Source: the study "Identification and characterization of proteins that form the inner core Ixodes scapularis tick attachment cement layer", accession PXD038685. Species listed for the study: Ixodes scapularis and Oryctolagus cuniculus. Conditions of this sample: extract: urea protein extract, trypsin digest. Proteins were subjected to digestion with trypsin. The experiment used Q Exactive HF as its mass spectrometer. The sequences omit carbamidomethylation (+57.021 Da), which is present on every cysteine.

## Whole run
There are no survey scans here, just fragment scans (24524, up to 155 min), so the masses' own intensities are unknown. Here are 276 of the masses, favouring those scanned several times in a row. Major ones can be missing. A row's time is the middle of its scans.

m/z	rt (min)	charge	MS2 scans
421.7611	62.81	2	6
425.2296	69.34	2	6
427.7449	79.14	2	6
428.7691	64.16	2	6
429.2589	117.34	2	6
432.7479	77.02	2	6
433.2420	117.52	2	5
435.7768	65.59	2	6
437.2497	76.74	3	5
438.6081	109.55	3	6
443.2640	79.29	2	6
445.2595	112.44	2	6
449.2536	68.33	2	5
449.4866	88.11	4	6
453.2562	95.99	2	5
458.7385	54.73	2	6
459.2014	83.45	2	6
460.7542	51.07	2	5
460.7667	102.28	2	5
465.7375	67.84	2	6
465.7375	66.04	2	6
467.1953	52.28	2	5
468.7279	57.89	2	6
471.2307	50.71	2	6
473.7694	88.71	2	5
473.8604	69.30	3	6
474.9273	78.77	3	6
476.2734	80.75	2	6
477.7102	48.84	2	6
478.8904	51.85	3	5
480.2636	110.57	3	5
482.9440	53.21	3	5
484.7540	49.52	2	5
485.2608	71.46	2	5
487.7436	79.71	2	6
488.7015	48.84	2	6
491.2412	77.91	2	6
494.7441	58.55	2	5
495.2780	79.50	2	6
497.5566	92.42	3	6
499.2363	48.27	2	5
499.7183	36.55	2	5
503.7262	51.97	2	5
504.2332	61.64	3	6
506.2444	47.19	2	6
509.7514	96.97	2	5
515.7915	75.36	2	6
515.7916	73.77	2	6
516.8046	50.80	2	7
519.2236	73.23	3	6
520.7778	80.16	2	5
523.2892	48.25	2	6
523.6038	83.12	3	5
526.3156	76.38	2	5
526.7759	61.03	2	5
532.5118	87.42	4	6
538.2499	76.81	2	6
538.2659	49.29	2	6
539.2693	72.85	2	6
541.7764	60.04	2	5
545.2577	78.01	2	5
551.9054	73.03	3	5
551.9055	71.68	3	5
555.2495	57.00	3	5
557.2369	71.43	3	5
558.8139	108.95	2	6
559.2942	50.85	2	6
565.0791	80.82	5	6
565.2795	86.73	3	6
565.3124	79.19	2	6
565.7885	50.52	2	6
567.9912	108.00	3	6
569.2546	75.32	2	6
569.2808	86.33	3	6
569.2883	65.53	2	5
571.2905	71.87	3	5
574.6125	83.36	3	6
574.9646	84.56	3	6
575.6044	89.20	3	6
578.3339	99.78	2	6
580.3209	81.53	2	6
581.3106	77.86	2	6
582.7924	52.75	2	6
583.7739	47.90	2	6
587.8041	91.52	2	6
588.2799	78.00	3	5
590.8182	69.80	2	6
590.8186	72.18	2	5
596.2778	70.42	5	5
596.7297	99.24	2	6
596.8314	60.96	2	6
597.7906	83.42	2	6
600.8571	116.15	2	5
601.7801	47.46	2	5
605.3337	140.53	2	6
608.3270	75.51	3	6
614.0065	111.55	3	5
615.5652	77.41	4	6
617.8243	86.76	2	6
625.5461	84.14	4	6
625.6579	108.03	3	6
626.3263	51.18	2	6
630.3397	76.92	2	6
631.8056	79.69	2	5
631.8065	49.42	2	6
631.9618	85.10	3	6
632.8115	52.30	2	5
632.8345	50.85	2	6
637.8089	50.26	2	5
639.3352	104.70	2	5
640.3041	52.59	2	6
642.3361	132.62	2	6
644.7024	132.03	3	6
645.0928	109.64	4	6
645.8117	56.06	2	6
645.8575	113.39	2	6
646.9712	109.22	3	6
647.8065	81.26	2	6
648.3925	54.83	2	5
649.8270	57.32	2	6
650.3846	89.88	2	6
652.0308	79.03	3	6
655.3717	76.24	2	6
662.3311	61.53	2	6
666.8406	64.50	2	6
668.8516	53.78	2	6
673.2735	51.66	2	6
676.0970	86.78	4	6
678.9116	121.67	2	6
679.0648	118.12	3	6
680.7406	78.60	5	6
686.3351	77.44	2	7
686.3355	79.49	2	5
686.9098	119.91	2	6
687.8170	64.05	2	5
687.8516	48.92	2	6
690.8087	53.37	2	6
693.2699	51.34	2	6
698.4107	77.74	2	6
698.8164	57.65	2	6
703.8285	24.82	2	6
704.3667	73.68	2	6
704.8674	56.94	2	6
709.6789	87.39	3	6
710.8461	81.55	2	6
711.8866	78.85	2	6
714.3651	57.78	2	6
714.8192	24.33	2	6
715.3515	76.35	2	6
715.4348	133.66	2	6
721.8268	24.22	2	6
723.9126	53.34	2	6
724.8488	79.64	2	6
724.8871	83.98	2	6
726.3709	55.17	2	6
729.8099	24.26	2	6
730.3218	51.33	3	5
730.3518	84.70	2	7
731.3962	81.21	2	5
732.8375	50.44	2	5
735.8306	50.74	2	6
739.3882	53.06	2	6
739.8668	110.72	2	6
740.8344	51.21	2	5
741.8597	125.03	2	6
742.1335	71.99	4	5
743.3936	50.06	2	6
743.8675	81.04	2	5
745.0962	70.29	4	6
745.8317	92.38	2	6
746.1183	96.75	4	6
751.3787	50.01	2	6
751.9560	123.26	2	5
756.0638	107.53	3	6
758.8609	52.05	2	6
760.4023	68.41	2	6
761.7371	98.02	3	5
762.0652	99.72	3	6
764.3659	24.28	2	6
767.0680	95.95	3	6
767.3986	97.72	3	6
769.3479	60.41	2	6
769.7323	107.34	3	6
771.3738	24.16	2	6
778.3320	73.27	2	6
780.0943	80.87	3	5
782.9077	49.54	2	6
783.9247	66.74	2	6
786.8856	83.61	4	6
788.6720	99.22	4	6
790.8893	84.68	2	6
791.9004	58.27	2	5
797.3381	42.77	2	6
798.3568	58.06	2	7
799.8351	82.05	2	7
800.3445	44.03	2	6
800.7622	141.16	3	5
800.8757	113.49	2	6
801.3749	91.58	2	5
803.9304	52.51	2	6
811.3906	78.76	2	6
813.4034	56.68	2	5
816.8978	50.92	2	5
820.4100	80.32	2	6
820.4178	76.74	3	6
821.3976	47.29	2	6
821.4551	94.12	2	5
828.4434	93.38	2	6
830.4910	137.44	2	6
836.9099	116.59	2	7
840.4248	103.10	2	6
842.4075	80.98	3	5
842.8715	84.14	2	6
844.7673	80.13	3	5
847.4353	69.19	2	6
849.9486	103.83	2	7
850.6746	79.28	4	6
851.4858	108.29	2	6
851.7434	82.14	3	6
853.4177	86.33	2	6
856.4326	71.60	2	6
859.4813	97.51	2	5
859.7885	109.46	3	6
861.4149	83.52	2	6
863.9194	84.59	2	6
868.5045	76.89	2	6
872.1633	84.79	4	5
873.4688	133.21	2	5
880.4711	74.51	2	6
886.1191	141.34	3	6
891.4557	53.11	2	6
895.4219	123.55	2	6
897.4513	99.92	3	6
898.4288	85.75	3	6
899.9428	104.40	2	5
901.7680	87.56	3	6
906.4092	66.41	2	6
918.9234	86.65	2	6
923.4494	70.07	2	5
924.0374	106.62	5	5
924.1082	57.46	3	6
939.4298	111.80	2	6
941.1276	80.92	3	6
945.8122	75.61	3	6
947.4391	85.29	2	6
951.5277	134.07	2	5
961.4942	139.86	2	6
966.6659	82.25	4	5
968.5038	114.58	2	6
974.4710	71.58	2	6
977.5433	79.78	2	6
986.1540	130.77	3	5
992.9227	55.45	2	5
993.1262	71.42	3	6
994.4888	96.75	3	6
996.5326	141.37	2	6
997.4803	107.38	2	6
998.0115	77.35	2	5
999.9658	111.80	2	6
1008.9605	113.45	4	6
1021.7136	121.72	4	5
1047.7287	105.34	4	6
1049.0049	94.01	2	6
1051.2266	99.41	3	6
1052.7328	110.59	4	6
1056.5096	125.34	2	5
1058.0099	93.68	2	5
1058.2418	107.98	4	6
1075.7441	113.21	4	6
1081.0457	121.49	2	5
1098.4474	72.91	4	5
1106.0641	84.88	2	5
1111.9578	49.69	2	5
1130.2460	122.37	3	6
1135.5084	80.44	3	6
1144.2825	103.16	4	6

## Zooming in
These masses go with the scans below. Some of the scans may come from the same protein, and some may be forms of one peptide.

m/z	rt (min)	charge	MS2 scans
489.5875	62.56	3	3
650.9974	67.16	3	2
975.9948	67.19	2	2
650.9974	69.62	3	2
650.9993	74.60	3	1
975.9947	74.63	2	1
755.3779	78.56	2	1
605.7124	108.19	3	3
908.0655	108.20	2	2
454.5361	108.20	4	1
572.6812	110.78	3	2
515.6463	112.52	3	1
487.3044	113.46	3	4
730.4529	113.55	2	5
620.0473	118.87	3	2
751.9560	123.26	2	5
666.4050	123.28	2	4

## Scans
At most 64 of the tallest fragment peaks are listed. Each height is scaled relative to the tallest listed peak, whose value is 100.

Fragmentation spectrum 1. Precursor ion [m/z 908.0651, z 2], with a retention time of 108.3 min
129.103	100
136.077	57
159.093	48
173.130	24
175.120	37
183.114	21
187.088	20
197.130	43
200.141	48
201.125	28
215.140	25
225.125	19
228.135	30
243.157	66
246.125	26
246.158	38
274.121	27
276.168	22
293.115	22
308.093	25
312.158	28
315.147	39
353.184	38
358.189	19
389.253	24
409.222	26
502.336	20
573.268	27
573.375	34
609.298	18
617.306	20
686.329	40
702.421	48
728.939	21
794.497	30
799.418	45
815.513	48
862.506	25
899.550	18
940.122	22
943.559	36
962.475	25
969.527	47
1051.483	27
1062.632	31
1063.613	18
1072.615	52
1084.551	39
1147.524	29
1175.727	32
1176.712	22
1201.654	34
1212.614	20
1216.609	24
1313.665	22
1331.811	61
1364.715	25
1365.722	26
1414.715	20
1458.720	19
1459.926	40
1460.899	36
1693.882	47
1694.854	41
Marked peaks: 862.506 is y7, 1062.632 is y9, 1175.727 is y10, 1331.811 is y12, 1459.926 is y13, 794.497 is y14 2+, 228.135 is b2, 728.939 is b13 2+, 129.103 is y1-H2O, 200.141 is a2, 899.550 is prec-NH3 2+
Plausible peptides:
1. NLKKGVLSIFQLDLVK	strong, 90%

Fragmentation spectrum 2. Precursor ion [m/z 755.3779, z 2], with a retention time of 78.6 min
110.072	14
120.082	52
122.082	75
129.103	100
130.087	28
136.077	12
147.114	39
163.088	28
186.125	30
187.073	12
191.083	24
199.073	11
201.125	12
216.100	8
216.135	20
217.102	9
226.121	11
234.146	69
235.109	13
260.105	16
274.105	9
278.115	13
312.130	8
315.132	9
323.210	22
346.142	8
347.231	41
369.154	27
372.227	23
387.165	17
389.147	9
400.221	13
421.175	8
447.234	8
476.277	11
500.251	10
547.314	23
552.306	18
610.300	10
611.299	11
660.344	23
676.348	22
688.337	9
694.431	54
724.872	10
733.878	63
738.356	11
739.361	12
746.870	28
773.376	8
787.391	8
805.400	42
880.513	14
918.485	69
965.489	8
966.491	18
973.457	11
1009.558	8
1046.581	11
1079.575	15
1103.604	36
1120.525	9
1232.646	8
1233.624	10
Marked peaks: 147.114 is y1, 234.146 is y2, 347.231 is y3, 476.277 is y4, 547.314 is y5, 805.400 is y7, 918.485 is y8, 1046.581 is y9, 1103.604 is y10, 552.306 is y10 2+, 1232.646 is y11, 660.344 is y12 2+, 191.083 is b1, 278.115 is b2, 129.103 is y1-H2O, 130.087 is y1-NH3, 216.135 is y2-H2O, 787.391 is y7-H2O, 260.105 is b2-H2O, 389.147 is b3-H2O, 688.337 is b6-NH3, 163.088 is a1, 746.870 is prec-NH3 2+, 186.125 is int GK, 187.073 is int EG, 201.125 is int LS, 274.105 is int SEG, 120.082 is Imm-F
Plausible peptides:
1. (carb)-FSEGKLEEAELSK	strong, 90%

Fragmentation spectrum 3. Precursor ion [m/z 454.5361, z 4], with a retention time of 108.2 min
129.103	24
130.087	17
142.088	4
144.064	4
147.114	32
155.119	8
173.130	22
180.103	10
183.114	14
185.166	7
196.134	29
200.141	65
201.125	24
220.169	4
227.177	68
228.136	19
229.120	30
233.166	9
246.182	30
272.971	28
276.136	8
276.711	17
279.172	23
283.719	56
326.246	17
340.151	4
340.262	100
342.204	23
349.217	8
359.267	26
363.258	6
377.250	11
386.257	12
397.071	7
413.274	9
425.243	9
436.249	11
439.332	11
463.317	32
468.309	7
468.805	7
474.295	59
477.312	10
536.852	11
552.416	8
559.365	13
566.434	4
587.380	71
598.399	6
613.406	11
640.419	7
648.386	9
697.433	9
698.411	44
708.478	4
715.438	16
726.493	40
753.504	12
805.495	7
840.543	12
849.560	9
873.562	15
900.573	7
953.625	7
Marked peaks: 147.114 is y1, 246.182 is y2, 359.267 is y3, 474.295 is y4, 587.380 is y5, 715.438 is y6, 228.136 is b2, 640.419 is b6, 753.504 is b7, 377.250 is b7 2+, 840.543 is b8, 953.625 is b9, 477.312 is b9 2+, 129.103 is y1-H2O, 130.087 is y1-NH3, 697.433 is y6-H2O, 698.411 is y6-NH3, 349.217 is y6-H2O 2+, 468.309 is b9-H2O 2+, 468.805 is b9-NH3 2+, 200.141 is a2, 342.204 is int LDL
Plausible peptides:
1. NLKKGVLSIFQLDLVK	very strong, 99%

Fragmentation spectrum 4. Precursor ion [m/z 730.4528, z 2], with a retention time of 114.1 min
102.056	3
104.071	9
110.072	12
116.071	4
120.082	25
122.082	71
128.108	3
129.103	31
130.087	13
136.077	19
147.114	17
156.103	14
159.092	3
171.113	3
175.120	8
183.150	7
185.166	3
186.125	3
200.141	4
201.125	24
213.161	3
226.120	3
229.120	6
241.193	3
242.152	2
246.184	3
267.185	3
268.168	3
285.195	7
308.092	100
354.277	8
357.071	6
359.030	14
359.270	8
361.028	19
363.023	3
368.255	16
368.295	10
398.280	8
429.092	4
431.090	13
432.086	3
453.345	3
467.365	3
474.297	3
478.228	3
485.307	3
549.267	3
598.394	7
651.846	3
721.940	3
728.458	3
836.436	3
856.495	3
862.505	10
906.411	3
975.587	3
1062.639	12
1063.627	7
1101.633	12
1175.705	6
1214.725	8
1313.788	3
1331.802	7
Relative to scan 3, this peptide measures about 355.22 Da lighter. The peaks in common include that scan's y1, y2, y3 and y4. Shifted by that mass: that scan's b6 to 285.195 (b3 here), b7 to 398.280 (b4 here), b8 to 485.307 (b5 here), b9 to 598.394 (b6 here).
Marked peaks: 147.114 is y1, 246.184 is y2, 359.270 is y3, 474.297 is y4, 862.505 is y7, 975.587 is y8, 1062.639 is y9, 1175.705 is y10, 1331.802 is y12, 186.125 is b2, 285.195 is b3, 398.280 is b4, 485.307 is b5, 598.394 is b6, 1101.633 is b10, 1214.725 is b11, 1313.788 is b12, 129.103 is y1-H2O, 130.087 is y1-NH3, 267.185 is b3-H2O, 268.168 is b3-NH3, 856.495 is b8-NH3, 721.940 is prec-NH3 2+, 120.082 is Imm-F
Plausible peptides:
1. KGVLSIFQLDLVK	very strong, 99%

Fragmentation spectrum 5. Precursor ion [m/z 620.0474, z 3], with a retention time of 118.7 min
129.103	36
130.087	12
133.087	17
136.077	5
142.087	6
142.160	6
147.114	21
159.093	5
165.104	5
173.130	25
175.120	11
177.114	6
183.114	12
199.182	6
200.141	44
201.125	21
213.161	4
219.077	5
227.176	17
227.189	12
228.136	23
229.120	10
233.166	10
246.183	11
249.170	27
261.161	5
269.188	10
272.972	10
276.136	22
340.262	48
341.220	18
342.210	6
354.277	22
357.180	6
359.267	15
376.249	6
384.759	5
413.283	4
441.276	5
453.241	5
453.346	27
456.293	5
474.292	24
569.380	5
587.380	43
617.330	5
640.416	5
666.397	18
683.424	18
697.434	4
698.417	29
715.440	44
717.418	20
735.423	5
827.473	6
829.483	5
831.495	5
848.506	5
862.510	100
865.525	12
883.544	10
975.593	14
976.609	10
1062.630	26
Marked peaks: 147.114 is y1, 246.183 is y2, 359.267 is y3, 474.292 is y4, 587.380 is y5, 715.440 is y6, 862.510 is y7, 975.593 is y8, 1062.630 is y9, 228.136 is b2, 683.424 is b6, 883.544 is b8, 129.103 is y1-H2O, 130.087 is y1-NH3, 697.434 is y6-H2O, 698.417 is y6-NH3, 865.525 is b8-H2O, 200.141 is a2, 173.130 is int LS-CO, 183.114 is int LS-H2O, 201.125 is int LS, 213.161 is int VL, 229.120 is int LD, 233.166 is int IF-CO, 261.161 is int IF, 276.136 is int FQ, 357.180 is int QLD, 441.276 is int LDLV, 456.293 is int KK(carb)GV
Plausible peptides:
1. NLKK(carb)GVLSIFQLDLVK	weak, 40%
2. NLK(carb)KGVLSIFQLDLVK	weak, 40%
3. none of these	very weak, 20%
The site of the modification is ambiguous.

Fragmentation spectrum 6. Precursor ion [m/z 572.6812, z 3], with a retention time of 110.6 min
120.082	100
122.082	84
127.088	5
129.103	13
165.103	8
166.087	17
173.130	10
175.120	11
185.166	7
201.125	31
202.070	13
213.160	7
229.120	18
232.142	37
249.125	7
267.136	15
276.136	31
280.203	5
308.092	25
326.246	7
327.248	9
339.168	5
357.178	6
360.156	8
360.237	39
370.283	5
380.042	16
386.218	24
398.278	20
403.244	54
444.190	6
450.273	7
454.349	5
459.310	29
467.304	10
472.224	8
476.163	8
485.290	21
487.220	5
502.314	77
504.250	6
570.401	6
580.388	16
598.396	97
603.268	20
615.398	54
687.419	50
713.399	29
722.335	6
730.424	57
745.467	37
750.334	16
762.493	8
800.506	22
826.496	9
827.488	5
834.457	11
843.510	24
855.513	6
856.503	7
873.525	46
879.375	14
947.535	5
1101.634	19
Relative to scan 4, the neutral mass is about 256.13 Da heavier. Shared peaks include that scan's b4, b6 and b10. Shifted by that mass: scan 4's y1 to 403.244 (y3 here), y2 to 502.314 (y4 here), y3 to 615.398 (y5 here), y4 to 730.424 (y6 here).
Marked peaks: 175.120 is y1, 232.142 is y2, 403.244 is y3, 502.314 is y4, 615.398 is y5, 730.424 is y6, 843.510 is y7, 398.278 is b4, 598.396 is b6, 745.467 is b7, 873.525 is b8, 1101.634 is b10, 386.218 is y3-NH3, 485.290 is y4-NH3, 713.399 is y6-NH3, 467.304 is b5-H2O, 580.388 is b6-H2O, 855.513 is b8-H2O, 856.503 is b8-NH3, 370.283 is a4, 570.401 is a6, 173.130 is int LS-CO, 185.166 is int VL-CO, 201.125 is int LS, 213.160 is int VL, 229.120 is int LD, 276.136 is int FQ, 357.178 is int QLD, 504.250 is int FQLD, 120.082 is Imm-F
Plausible peptides:
1. KGVLSIFQLDLVK(carb)GR	strong, 90%

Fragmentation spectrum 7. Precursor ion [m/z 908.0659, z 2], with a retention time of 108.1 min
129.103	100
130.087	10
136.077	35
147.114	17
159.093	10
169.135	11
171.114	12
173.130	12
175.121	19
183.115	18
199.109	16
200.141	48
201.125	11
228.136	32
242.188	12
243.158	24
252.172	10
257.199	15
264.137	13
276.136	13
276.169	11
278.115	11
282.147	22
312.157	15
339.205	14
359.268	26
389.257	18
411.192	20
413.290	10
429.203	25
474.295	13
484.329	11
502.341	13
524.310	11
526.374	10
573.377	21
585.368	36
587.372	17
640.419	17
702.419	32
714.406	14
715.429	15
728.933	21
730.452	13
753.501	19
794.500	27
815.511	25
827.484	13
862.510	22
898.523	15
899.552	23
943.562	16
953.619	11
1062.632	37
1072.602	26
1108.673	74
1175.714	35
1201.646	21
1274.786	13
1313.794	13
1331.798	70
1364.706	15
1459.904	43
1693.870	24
Same precursor as scan 1 and at about the same time. The peaks in common include that scan's b2, b13 2+, y7, y9, y10, y12, y13 and y14 2+.
Marked peaks: 147.114 is y1, 359.268 is y3, 474.295 is y4, 587.372 is y5, 715.429 is y6, 862.510 is y7, 1062.632 is y9, 1175.714 is y10, 1274.786 is y11, 1331.798 is y12, 1459.904 is y13, 730.452 is y13 2+, 794.500 is y14 2+, 228.136 is b2, 484.329 is b4, 640.419 is b6, 753.501 is b7, 953.619 is b9, 728.933 is b13 2+, 129.103 is y1-H2O, 130.087 is y1-NH3, 1313.794 is y12-H2O, 339.205 is b3-NH3, 200.141 is a2, 899.552 is prec-NH3 2+, 173.130 is int LS-CO, 183.115 is int LS-H2O, 201.125 is int LS, 242.188 is int LK, 257.199 is int KK, 276.136 is int FQ, 413.290 is int KKGV
Plausible peptides:
1. NLKKGVLSIFQLDLVK	very strong, 99%

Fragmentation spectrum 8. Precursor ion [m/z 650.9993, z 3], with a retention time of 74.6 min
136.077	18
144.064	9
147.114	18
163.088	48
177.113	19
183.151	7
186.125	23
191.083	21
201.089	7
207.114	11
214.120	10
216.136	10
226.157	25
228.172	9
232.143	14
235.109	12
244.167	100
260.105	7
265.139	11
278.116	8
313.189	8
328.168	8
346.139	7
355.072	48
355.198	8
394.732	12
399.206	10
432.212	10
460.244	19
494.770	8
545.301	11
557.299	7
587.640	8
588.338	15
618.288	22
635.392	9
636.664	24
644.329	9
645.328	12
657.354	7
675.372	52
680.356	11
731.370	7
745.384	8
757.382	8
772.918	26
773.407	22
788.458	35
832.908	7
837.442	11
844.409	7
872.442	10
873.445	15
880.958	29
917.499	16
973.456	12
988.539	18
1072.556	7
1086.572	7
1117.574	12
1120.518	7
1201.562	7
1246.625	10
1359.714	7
Against scan 2, this peptide measures about 441.23 Da heavier. The peaks in common include that scan's b1, b2 and y1. Shifted by that mass: that scan's y2 to 675.372 (y6 here), y3 to 788.458 (y7 here), y4 to 917.499 (y8 here), y5 to 988.539 (y9 here), y7 to 1246.625 (y11 here).
Marked peaks: 147.114 is y1, 244.167 is y2, 460.244 is y4, 588.338 is y5, 675.372 is y6, 788.458 is y7, 394.732 is y7 2+, 917.499 is y8, 988.539 is y9, 494.770 is y9 2+, 1117.574 is y10, 1246.625 is y11, 1359.714 is y12, 680.356 is y12 2+, 772.918 is y14 2+, 837.442 is y15 2+, 880.958 is y16 2+, 587.640 is y16 3+, 191.083 is b1, 278.116 is b2, 226.157 is y2-H2O, 355.198 is y3-H2O, 872.442 is y16-NH3 2+, 260.105 is b2-H2O, 163.088 is a1, 645.328 is prec-NH3 3+, 186.125 is int GK, 201.089 is int EA, 216.136 is int SK, 432.212 is int SKSE
Plausible peptides:
1. (carb)-FSEGKLEEAELSKSEPK	strong, 90%

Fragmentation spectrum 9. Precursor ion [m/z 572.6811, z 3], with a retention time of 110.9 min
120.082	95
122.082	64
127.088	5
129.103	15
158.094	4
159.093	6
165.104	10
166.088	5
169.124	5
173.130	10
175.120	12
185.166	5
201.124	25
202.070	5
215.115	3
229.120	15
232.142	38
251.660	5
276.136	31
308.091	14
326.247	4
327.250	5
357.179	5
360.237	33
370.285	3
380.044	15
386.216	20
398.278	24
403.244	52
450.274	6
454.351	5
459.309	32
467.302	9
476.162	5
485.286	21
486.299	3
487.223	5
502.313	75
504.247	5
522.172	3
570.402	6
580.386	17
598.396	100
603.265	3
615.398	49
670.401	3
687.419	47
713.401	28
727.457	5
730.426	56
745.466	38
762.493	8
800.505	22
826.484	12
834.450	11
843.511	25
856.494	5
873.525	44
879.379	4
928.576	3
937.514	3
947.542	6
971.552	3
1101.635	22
The same precursor as scan 6 and at about the same time. Recurring here: scan 6's b10, y1, y2, y3, y4, y5, y6 and y7.
Marked peaks: 175.120 is y1, 232.142 is y2, 403.244 is y3, 502.313 is y4, 251.660 is y4 2+, 615.398 is y5, 730.426 is y6, 843.511 is y7, 398.278 is b4, 598.396 is b6, 745.466 is b7, 873.525 is b8, 1101.635 is b10, 158.094 is y1-NH3, 215.115 is y2-NH3, 386.216 is y3-NH3, 485.286 is y4-NH3, 713.401 is y6-NH3, 826.484 is y7-NH3, 467.302 is b5-H2O, 580.386 is b6-H2O, 727.457 is b7-H2O, 856.494 is b8-NH3, 370.285 is a4, 570.402 is a6, 173.130 is int LS-CO, 201.124 is int LS, 229.120 is int LD, 276.136 is int FQ, 357.179 is int QLD, 504.247 is int FQLD, 120.082 is Imm-F
Plausible peptides:
1. KGVLSIFQLDLVK(carb)GR	strong, 90%

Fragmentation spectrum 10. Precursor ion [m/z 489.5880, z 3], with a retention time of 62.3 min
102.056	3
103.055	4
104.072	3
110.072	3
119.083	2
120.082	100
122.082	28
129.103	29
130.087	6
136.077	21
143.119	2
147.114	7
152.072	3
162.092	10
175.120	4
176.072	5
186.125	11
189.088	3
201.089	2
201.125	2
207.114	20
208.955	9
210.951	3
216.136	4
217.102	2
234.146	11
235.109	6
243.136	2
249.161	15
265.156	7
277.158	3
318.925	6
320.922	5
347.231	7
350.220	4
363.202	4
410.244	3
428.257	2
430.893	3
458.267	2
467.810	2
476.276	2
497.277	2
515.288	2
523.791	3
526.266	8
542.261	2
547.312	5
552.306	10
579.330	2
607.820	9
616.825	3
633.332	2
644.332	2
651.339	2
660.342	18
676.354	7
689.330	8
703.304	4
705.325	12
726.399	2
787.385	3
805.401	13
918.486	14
Compared with scan 2, the neutral mass is about 43.00 Da lighter. Recurring here: scan 2's y2, y3, y4, y5, y7, y8, y10 2+ and y12 2+. Shifted by that mass: scan 2's b2 to 235.109.
Marked peaks: 147.114 is y1, 234.146 is y2, 347.231 is y3, 476.276 is y4, 547.312 is y5, 676.354 is y6, 805.401 is y7, 918.486 is y8, 523.791 is y9 2+, 552.306 is y10 2+, 616.825 is y11 2+, 660.342 is y12 2+, 235.109 is b2, 129.103 is y1-H2O, 130.087 is y1-NH3, 216.136 is y2-H2O, 458.267 is y4-H2O, 265.156 is y5-H2O 2+, 787.385 is y7-H2O, 607.820 is y11-H2O 2+, 651.339 is y12-H2O 2+, 217.102 is b2-H2O, 207.114 is a2, 186.125 is int GK, 201.089 is int EA, 201.125 is int LS, 243.136 is int LE, 428.257 is int EGKL, 102.056 is Imm-E, 120.082 is Imm-F
Plausible peptides:
1. FSEGKLEEAELSK	very strong, 99%

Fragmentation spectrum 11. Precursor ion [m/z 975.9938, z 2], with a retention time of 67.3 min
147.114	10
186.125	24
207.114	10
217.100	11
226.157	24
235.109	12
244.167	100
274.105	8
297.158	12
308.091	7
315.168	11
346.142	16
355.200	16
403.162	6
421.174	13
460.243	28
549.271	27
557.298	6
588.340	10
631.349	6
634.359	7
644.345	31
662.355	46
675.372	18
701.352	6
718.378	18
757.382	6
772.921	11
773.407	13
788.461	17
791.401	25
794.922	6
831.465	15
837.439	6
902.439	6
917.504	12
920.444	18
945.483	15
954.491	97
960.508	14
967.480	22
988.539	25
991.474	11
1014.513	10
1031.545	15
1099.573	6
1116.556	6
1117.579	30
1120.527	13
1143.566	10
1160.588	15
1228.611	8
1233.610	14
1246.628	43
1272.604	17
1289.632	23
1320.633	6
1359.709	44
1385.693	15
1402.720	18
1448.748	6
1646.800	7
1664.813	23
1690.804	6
Same neutral mass as scan 8, in a different charge state, but 7 min earlier. A modification may sit on another residue here, which would move the fragments between the two sites. Recurring here: that scan's y1, y2 and y4.
Marked peaks: 147.114 is y1, 244.167 is y2, 460.243 is y4, 631.349 is y5, 718.378 is y6, 831.465 is y7, 960.508 is y8, 1031.545 is y9, 1160.588 is y10, 1289.632 is y11, 1402.720 is y12, 235.109 is b2, 421.174 is b4, 549.271 is b5, 662.355 is b6, 791.401 is b7, 920.444 is b8, 991.474 is b9, 1120.527 is b10, 1233.610 is b11, 1320.633 is b12, 226.157 is y2-H2O, 355.200 is y3-H2O, 701.352 is y6-NH3, 1014.513 is y9-NH3, 1143.566 is y10-NH3, 1272.604 is y11-NH3, 1385.693 is y12-NH3, 217.100 is b2-H2O, 346.142 is b3-H2O, 403.162 is b4-H2O, 644.345 is b6-H2O, 902.439 is b8-H2O, 1690.804 is b15-NH3, 207.114 is a2, 634.359 is a6, 967.480 is prec-NH3 2+, 186.125 is int GK, 274.105 is int SEG, 297.158 is int EGK-H2O, 315.168 is int EGK
Plausible peptides:
1. FSEGKLEEAELSK(carb)SEPK	strong, 90%

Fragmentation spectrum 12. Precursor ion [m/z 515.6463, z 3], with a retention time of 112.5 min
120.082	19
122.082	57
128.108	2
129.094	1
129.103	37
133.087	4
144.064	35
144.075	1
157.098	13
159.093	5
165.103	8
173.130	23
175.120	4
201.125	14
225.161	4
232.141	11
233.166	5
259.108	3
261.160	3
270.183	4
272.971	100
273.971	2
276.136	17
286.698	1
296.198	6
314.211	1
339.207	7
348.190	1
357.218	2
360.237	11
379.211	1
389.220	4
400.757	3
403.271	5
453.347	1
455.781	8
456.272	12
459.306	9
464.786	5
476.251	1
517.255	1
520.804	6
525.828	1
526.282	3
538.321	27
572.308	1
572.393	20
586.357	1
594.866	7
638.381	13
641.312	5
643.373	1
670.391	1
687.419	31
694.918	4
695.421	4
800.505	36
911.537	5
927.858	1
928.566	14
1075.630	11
Marked peaks: 175.120 is y1, 232.141 is y2, 360.237 is y3, 459.306 is y4, 572.393 is y5, 286.698 is y5 2+, 687.419 is y6, 800.505 is y7, 400.757 is y7 2+, 928.566 is y8, 464.786 is y8 2+, 1075.630 is y9, 538.321 is y9 2+, 594.866 is y10 2+, 638.381 is y11 2+, 694.918 is y12 2+, 157.098 is b2, 270.183 is b3, 357.218 is b4, 670.391 is y6-NH3, 911.537 is y8-NH3, 455.781 is y8-H2O 2+, 456.272 is y8-NH3 2+, 586.357 is y10-NH3 2+, 339.207 is b4-H2O, 129.103 is a2, 173.130 is int LS-CO, 201.125 is int LS, 233.166 is int IF-CO, 261.160 is int IF, 276.136 is int FQ, 296.198 is int LSI-H2O, 314.211 is int LSI, 389.220 is int IFQ, 476.251 is int SIFQ, 120.082 is Imm-F, 695.421 is y12 2+ M+1
Plausible peptides:
1. GVLSIFQLDLVKGR	very strong, 99%

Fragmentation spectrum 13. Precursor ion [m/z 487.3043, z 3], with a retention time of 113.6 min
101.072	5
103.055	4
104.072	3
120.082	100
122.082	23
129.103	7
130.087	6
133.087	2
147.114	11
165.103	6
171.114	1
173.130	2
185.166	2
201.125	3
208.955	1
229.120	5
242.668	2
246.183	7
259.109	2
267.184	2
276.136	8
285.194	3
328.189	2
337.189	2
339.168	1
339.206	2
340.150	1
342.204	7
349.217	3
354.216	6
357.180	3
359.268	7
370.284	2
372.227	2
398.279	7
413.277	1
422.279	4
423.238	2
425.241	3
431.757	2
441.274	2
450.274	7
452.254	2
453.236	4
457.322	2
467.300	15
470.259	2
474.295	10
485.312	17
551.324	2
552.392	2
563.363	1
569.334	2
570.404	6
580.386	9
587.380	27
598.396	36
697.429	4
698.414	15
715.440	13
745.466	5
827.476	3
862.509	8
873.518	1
The same neutral mass as scan 4, at another charge and at about the same time. Recurring here: that scan's b4, b5, b6, y1, y2, y3, y4 and y7.
Marked peaks: 147.114 is y1, 246.183 is y2, 359.268 is y3, 474.295 is y4, 587.380 is y5, 715.440 is y6, 862.509 is y7, 431.757 is y7 2+, 285.194 is b3, 398.279 is b4, 485.312 is b5, 598.396 is b6, 745.466 is b7, 873.518 is b8, 551.324 is b10 2+, 129.103 is y1-H2O, 130.087 is y1-NH3, 697.429 is y6-H2O, 698.414 is y6-NH3, 349.217 is y6-H2O 2+, 267.184 is b3-H2O, 467.300 is b5-H2O, 580.386 is b6-H2O, 370.284 is a4, 570.404 is a6, 173.130 is int LS-CO, 201.125 is int LS, 229.120 is int LD, 276.136 is int FQ, 328.189 is int DLV, 342.204 is int LDL, 357.180 is int QLD, 413.277 is int VLSI, 441.274 is int LDLV, 101.072 is Imm-Q, 120.082 is Imm-F
Plausible peptides:
1. KGVLSIFQLDLVK	very strong, 99%

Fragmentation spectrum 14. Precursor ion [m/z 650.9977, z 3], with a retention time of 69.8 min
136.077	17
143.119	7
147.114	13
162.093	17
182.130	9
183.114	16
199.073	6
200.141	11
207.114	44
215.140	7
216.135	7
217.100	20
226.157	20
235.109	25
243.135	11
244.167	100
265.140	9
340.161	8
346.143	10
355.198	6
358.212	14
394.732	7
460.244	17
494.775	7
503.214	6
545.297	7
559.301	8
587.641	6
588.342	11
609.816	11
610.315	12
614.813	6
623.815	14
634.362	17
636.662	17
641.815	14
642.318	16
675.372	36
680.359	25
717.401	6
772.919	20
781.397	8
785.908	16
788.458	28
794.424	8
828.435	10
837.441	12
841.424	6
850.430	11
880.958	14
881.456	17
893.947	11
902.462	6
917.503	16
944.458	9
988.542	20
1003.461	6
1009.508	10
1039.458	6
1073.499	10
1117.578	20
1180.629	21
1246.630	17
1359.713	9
The same neutral mass as scan 11, at another charge, but 2 min later. A modification may sit on another residue here, which would move the fragments between the two sites. Recurring here: scan 11's b2, y1, y2 and y4.
Marked peaks: 147.114 is y1, 244.167 is y2, 460.244 is y4, 588.342 is y5, 675.372 is y6, 788.458 is y7, 394.732 is y7 2+, 917.503 is y8, 988.542 is y9, 494.775 is y9 2+, 1117.578 is y10, 559.301 is y10 2+, 1246.630 is y11, 623.815 is y11 2+, 1359.713 is y12, 680.359 is y12 2+, 794.424 is y14 2+, 902.462 is y16 2+, 235.109 is b2, 226.157 is y2-H2O, 355.198 is y3-H2O, 614.813 is y11-H2O 2+, 785.908 is y14-NH3 2+, 850.430 is y15-NH3 2+, 893.947 is y16-NH3 2+, 217.100 is b2-H2O, 346.143 is b3-H2O, 207.114 is a2, 215.140 is int LE-CO, 216.135 is int SK, 243.135 is int LE
Plausible peptides:
1. FSEGK(carb)LEEAELSKSEPK	strong, 90%

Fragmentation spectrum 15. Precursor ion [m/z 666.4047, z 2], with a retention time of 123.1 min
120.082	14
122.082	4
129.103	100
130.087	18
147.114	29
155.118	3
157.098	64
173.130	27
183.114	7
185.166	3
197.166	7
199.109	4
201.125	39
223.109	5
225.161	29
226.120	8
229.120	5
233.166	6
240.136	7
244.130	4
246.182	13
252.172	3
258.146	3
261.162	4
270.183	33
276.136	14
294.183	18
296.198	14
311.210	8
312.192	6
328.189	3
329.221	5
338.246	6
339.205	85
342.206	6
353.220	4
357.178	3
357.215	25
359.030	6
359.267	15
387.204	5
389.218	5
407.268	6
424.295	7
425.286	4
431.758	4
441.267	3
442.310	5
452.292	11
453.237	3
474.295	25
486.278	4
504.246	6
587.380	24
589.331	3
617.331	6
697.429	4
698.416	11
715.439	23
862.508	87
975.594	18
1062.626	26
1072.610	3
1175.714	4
Relative to scan 4, this peptide measures about 128.10 Da lighter. Recurring here: scan 4's y1, y2, y3, y4, y7, y8, y9 and y10. Moved by the same mass: that scan's b3 to 157.098 (b2 here), b4 to 270.183 (b3 here), b5 to 357.215 (b4 here).
Marked peaks: 147.114 is y1, 246.182 is y2, 359.267 is y3, 474.295 is y4, 587.380 is y5, 715.439 is y6, 862.508 is y7, 431.758 is y7 2+, 975.594 is y8, 1062.626 is y9, 1175.714 is y10, 157.098 is b2, 270.183 is b3, 357.215 is b4, 130.087 is y1-NH3, 697.429 is y6-H2O, 698.416 is y6-NH3, 252.172 is b3-H2O, 339.205 is b4-H2O, 452.292 is b5-H2O, 129.103 is a2, 329.221 is a4, 173.130 is int LS-CO, 183.114 is int LS-H2O, 201.125 is int LS, 229.120 is int LD, 233.166 is int IF-CO, 261.162 is int IF, 276.136 is int FQ, 328.189 is int DLV, 342.206 is int LDL, 357.178 is int QLD, 389.218 is int IFQ, 504.246 is int FQLD, 120.082 is Imm-F
Plausible peptides:
1. GVLSIFQLDLVK	very strong, 99%

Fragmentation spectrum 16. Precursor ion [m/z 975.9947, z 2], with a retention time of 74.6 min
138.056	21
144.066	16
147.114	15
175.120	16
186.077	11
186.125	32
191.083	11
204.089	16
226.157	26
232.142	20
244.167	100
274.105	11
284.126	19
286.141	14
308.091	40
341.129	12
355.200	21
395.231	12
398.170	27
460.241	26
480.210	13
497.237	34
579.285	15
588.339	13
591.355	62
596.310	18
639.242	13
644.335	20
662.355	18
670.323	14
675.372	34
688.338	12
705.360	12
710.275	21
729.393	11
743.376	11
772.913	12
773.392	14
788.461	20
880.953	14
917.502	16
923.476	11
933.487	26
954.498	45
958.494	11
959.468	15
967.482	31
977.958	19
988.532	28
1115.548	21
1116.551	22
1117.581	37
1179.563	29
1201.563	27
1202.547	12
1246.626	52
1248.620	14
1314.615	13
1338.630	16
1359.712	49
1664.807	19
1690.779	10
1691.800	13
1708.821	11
Same neutral mass as scan 8, in a different charge state and at about the same time. Recurring here: that scan's y7, y8, y9, y10, y11, y12, y14 2+ and y16 2+.
Marked peaks: 147.114 is y1, 244.167 is y2, 460.241 is y4, 588.339 is y5, 675.372 is y6, 788.461 is y7, 917.502 is y8, 988.532 is y9, 1117.581 is y10, 1246.626 is y11, 1359.712 is y12, 772.913 is y14 2+, 880.953 is y16 2+, 191.083 is b1, 705.360 is b6, 226.157 is y2-H2O, 355.200 is y3-H2O, 688.338 is b6-NH3, 1690.779 is b15-NH3, 967.482 is prec-NH3 2+, 274.105 is int SEG
Plausible peptides:
1. (carb)-FSEGKLEEAELSKSEPK	strong, 90%

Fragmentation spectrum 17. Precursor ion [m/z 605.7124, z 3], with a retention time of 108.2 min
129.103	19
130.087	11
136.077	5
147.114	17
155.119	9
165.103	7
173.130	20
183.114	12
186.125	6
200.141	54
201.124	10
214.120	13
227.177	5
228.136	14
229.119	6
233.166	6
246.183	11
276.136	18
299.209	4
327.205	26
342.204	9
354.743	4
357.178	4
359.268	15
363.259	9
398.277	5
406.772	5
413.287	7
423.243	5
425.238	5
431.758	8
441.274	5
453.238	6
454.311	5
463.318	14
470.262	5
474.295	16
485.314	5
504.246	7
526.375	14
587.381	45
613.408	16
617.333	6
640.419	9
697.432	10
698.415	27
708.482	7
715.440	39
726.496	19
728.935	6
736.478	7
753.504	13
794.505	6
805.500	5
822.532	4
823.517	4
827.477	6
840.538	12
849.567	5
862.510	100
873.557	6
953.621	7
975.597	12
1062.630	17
Same neutral mass as scan 3, in a different charge state and at about the same time. Recurring here: scan 3's b8, b9, y1, y2, y3, y4, y5 and y6.
Marked peaks: 147.114 is y1, 246.183 is y2, 359.268 is y3, 474.295 is y4, 587.381 is y5, 715.440 is y6, 862.510 is y7, 431.758 is y7 2+, 975.597 is y8, 1062.630 is y9, 794.505 is y14 2+, 228.136 is b2, 640.419 is b6, 753.504 is b7, 840.538 is b8, 953.621 is b9, 728.935 is b13 2+, 129.103 is y1-H2O, 130.087 is y1-NH3, 697.432 is y6-H2O, 698.415 is y6-NH3, 423.243 is y7-NH3 2+, 736.478 is b7-NH3, 822.532 is b8-H2O, 823.517 is b8-NH3, 200.141 is a2, 173.130 is int LS-CO, 183.114 is int LS-H2O, 186.125 is int KG, 201.124 is int LS, 229.119 is int LD, 276.136 is int FQ, 342.204 is int LDL, 357.178 is int QLD, 398.277 is int KGVL, 413.287 is int KKGV, 441.274 is int LDLV, 470.262 is int QLDL, 504.246 is int FQLD
Plausible peptides:
1. NLKKGVLSIFQLDLVK	very strong, 99%

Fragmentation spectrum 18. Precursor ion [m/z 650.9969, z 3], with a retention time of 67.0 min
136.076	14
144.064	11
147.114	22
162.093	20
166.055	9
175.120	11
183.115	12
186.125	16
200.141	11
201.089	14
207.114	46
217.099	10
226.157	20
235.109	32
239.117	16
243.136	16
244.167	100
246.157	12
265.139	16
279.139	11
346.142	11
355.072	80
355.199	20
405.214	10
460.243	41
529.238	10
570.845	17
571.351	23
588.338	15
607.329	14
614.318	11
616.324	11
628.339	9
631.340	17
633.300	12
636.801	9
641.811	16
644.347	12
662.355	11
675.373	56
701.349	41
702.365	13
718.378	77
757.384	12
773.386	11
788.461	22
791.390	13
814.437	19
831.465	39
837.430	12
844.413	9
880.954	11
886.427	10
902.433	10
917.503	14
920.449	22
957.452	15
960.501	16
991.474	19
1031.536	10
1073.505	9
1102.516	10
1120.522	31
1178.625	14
Same precursor as scan 14, but 3 min earlier. A modification may sit on another residue here, which would move the fragments between the two sites. Shared peaks include that scan's b2, y1, y2 and y4.
Marked peaks: 147.114 is y1, 244.167 is y2, 460.243 is y4, 631.340 is y5, 718.378 is y6, 831.465 is y7, 960.501 is y8, 1031.536 is y9, 235.109 is b2, 662.355 is b6, 791.390 is b7, 920.449 is b8, 991.474 is b9, 1120.522 is b10, 226.157 is y2-H2O, 355.199 is y3-H2O, 614.318 is y5-NH3, 701.349 is y6-NH3, 814.437 is y7-NH3, 636.801 is y11-NH3 2+, 757.384 is y13-NH3 2+, 217.099 is b2-H2O, 346.142 is b3-H2O, 644.347 is b6-H2O, 773.386 is b7-H2O, 902.433 is b8-H2O, 1102.516 is b10-H2O, 207.114 is a2, 186.125 is int GK, 201.089 is int EA, 243.136 is int LE
Plausible peptides:
1. FSEGKLEEAELSK(carb)SEPK	strong, 90%

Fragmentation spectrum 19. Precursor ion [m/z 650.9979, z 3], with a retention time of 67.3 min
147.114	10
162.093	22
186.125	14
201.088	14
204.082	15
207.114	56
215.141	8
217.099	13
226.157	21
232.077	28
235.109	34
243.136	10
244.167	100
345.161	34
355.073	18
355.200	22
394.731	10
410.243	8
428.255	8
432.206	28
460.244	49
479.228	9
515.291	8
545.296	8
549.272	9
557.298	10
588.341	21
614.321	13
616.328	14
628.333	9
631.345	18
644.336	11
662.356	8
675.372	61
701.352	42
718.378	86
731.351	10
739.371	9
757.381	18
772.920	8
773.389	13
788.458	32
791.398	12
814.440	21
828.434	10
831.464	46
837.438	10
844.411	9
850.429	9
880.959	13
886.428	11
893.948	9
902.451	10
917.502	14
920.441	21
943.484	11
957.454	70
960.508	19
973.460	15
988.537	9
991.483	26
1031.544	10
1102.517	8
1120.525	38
The same precursor as scan 14, but 2 min earlier. A modification may sit on another residue here, which would move the fragments between the two sites. Recurring here: scan 14's b2, y1, y2, y4 and y16 2+.
Marked peaks: 147.114 is y1, 244.167 is y2, 460.244 is y4, 631.345 is y5, 718.378 is y6, 831.464 is y7, 960.508 is y8, 1031.544 is y9, 902.451 is y16 2+, 235.109 is b2, 549.272 is b5, 662.356 is b6, 791.398 is b7, 920.441 is b8, 991.483 is b9, 1120.525 is b10, 226.157 is y2-H2O, 355.200 is y3-H2O, 614.321 is y5-NH3, 701.352 is y6-NH3, 814.440 is y7-NH3, 943.484 is y8-NH3, 850.429 is y15-NH3 2+, 893.948 is y16-NH3 2+, 217.099 is b2-H2O, 773.389 is b7-H2O, 1102.517 is b10-H2O, 207.114 is a2, 186.125 is int GK, 201.088 is int EA, 215.141 is int LE-CO, 243.136 is int LE, 428.255 is int EGKL
Plausible peptides:
1. FSEGKLEEAELSK(carb)SEPK	strong, 90%

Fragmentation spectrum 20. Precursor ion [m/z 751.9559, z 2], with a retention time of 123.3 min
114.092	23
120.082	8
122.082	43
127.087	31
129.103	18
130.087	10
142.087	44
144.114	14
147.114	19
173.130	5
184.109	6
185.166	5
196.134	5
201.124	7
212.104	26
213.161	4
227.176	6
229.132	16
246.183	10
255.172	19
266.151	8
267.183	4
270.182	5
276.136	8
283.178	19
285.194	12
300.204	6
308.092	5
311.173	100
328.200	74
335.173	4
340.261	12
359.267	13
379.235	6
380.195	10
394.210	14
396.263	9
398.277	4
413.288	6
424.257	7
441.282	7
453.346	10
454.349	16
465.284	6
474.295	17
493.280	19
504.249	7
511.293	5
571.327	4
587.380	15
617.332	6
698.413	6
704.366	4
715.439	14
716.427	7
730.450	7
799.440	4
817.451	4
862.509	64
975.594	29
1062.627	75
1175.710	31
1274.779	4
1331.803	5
Against scan 13, the neutral mass is about 43.01 Da heavier. Recurring here: that scan's y1, y2, y3, y4, y5, y6 and y7. Moved by the same mass: scan 13's b3 to 328.200, b4 to 441.282.
Marked peaks: 147.114 is y1, 246.183 is y2, 359.267 is y3, 474.295 is y4, 587.380 is y5, 715.439 is y6, 862.509 is y7, 975.594 is y8, 1062.627 is y9, 1175.710 is y10, 1274.779 is y11, 1331.803 is y12, 229.132 is b2, 328.200 is b3, 441.282 is b4, 129.103 is y1-H2O, 130.087 is y1-NH3, 698.413 is y6-NH3, 212.104 is b2-NH3, 311.173 is b3-NH3, 424.257 is b4-NH3, 511.293 is b5-NH3, 144.114 is a1, 300.204 is a3, 413.288 is a4, 173.130 is int LS-CO, 185.166 is int VL-CO, 201.124 is int LS, 213.161 is int VL, 270.182 is int GVL, 276.136 is int FQ, 504.249 is int FQLD, 120.082 is Imm-F
Plausible peptides:
1. K(carb)GVLSIFQLDLVK	strong, 85%
2. none of these	very weak, 15%

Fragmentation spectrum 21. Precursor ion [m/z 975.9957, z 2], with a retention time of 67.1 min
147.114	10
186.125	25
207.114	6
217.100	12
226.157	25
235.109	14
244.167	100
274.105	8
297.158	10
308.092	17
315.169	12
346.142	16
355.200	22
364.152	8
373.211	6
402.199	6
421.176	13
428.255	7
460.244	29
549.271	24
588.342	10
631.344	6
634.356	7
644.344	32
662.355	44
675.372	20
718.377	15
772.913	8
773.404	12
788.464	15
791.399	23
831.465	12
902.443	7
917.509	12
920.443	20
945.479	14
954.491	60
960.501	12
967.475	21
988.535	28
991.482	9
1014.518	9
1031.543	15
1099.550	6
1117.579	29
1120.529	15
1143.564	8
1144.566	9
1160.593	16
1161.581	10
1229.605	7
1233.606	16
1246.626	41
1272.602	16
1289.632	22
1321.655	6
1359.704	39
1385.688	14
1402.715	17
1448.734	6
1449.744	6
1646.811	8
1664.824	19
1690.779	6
The same neutral mass as scan 8, at another charge, but 8 min earlier. A modification may sit on another residue here, which would move the fragments between the two sites. Shared peaks include that scan's y1, y2 and y4.
Marked peaks: 147.114 is y1, 244.167 is y2, 373.211 is y3, 460.244 is y4, 631.344 is y5, 718.377 is y6, 831.465 is y7, 960.501 is y8, 1031.543 is y9, 1160.593 is y10, 1289.632 is y11, 1402.715 is y12, 235.109 is b2, 364.152 is b3, 421.176 is b4, 549.271 is b5, 662.355 is b6, 791.399 is b7, 920.443 is b8, 991.482 is b9, 1120.529 is b10, 1233.606 is b11, 226.157 is y2-H2O, 355.200 is y3-H2O, 1014.518 is y9-NH3, 1143.564 is y10-NH3, 1272.602 is y11-NH3, 1385.688 is y12-NH3, 217.100 is b2-H2O, 346.142 is b3-H2O, 644.344 is b6-H2O, 1690.779 is b15-NH3, 207.114 is a2, 634.356 is a6, 967.475 is prec-NH3 2+, 186.125 is int GK, 274.105 is int SEG, 297.158 is int EGK-H2O, 315.169 is int EGK, 402.199 is int SEGK, 428.255 is int EGKL, 1144.566 is y10-NH3 M+1
Plausible peptides:
1. FSEGKLEEAELSK(carb)SEPK	strong, 90%

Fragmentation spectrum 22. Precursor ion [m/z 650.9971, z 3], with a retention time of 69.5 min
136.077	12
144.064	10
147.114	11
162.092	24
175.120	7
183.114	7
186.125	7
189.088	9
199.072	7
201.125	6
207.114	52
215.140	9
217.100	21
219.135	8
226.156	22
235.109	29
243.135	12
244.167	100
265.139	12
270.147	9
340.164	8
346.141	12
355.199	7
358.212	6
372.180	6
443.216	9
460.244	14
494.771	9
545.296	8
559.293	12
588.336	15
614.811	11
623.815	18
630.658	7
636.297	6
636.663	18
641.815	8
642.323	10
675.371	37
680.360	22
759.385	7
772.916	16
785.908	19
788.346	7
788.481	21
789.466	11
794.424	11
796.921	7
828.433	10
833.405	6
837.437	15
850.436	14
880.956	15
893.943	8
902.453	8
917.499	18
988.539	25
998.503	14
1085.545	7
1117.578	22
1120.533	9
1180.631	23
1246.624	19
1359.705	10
The same precursor as scan 18, but 2 min later. A modification may sit on another residue here, which would move the fragments between the two sites. Shared peaks include scan 18's b2, y1, y2 and y4.
Marked peaks: 147.114 is y1, 244.167 is y2, 460.244 is y4, 588.336 is y5, 675.371 is y6, 917.499 is y8, 988.539 is y9, 494.771 is y9 2+, 1117.578 is y10, 559.293 is y10 2+, 1246.624 is y11, 623.815 is y11 2+, 1359.705 is y12, 680.360 is y12 2+, 794.424 is y14 2+, 902.453 is y16 2+, 235.109 is b2, 226.156 is y2-H2O, 355.199 is y3-H2O, 443.216 is y4-NH3, 614.811 is y11-H2O 2+, 785.908 is y14-NH3 2+, 850.436 is y15-NH3 2+, 217.100 is b2-H2O, 346.141 is b3-H2O, 893.943 is b16-H2O 2+, 207.114 is a2, 183.114 is int LS-H2O, 201.125 is int LS, 215.140 is int LE-CO, 243.135 is int LE, 372.180 is int LEE
Plausible peptides:
1. FSEGK(carb)LEEAELSKSEPK	strong, 85%
2. none of these	very weak, 15%

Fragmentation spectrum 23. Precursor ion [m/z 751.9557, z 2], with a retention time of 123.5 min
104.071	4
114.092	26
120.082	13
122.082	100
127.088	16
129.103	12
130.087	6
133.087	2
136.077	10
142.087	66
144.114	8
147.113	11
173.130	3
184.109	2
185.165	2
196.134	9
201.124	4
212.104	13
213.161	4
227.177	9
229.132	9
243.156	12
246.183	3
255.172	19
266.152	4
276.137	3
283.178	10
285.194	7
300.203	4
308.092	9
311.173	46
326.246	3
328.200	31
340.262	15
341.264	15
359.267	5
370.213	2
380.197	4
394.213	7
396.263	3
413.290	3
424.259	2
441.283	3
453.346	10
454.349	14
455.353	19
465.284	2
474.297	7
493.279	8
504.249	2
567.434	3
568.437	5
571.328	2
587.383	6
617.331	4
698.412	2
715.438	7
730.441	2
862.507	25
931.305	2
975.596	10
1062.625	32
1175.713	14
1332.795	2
Same precursor as scan 20 and at about the same time. Shared peaks include scan 20's y3, y4, y5, y6, y7, y8, y9 and y10.
Marked peaks: 147.113 is y1, 246.183 is y2, 359.267 is y3, 474.297 is y4, 587.383 is y5, 715.438 is y6, 862.507 is y7, 975.596 is y8, 1062.625 is y9, 1175.713 is y10, 229.132 is b2, 328.200 is b3, 441.283 is b4, 129.103 is y1-H2O, 130.087 is y1-NH3, 698.412 is y6-NH3, 212.104 is b2-NH3, 311.173 is b3-NH3, 424.259 is b4-NH3, 144.114 is a1, 300.203 is a3, 413.290 is a4, 504.249 is int FQLD, 120.082 is Imm-F
Plausible peptides:
1. K(carb)GVLSIFQLDLVK	strong, 90%

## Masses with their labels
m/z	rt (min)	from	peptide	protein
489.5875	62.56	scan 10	FSEGKLEEAELSK	Putative vitellogenin-2 (A0A4D5RG15)
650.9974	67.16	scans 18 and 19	FSEGKLEEAELSK(carb)SEPK	Putative vitellogenin-2 (A0A4D5RG15)
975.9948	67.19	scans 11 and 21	FSEGKLEEAELSK(carb)SEPK	Putative vitellogenin-2 (A0A4D5RG15)
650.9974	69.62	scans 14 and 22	FSEGK(carb)LEEAELSKSEPK	Putative vitellogenin-2 (A0A4D5RG15)
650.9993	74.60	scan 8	(carb)-FSEGKLEEAELSKSEPK	Putative vitellogenin-2 (A0A4D5RG15)
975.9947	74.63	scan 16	(carb)-FSEGKLEEAELSKSEPK	Putative vitellogenin-2 (A0A4D5RG15)
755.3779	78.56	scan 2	(carb)-FSEGKLEEAELSK	Putative vitellogenin-2 (A0A4D5RG15)
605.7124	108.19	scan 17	NLKKGVLSIFQLDLVK	Putative vitellogenin-2 (A0A4D5RG15)
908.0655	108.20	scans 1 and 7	NLKKGVLSIFQLDLVK	Putative vitellogenin-2 (A0A4D5RG15)
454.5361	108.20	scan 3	NLKKGVLSIFQLDLVK	Putative vitellogenin-2 (A0A4D5RG15)
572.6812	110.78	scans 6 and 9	KGVLSIFQLDLVK(carb)GR	Putative vitellogenin-2 (A0A4D5RG15)
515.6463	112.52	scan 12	GVLSIFQLDLVKGR	Putative vitellogenin-2 (A0A4D5RG15)
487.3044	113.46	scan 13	KGVLSIFQLDLVK	Putative vitellogenin-2 (A0A4D5RG15)
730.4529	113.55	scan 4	KGVLSIFQLDLVK	Putative vitellogenin-2 (A0A4D5RG15)
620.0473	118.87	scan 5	NLKK(carb)GVLSIFQLDLVK (site uncertain)	Putative vitellogenin-2 (A0A4D5RG15)
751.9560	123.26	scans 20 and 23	K(carb)GVLSIFQLDLVK	Putative vitellogenin-2 (A0A4D5RG15)
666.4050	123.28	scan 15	GVLSIFQLDLVK	Putative vitellogenin-2 (A0A4D5RG15)

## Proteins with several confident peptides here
- Scans 1, 2, 3, 4, 5, 6, 7, 8, 9, 10, 11, 12, 13, 14, 15, 16, 17, 18, 19, 20, 21, 22 and 23: 7 peptides of Putative vitellogenin-2 (A0A4D5RG15). These scans cover residues 105-121 and 125-142 of its 1537 residues.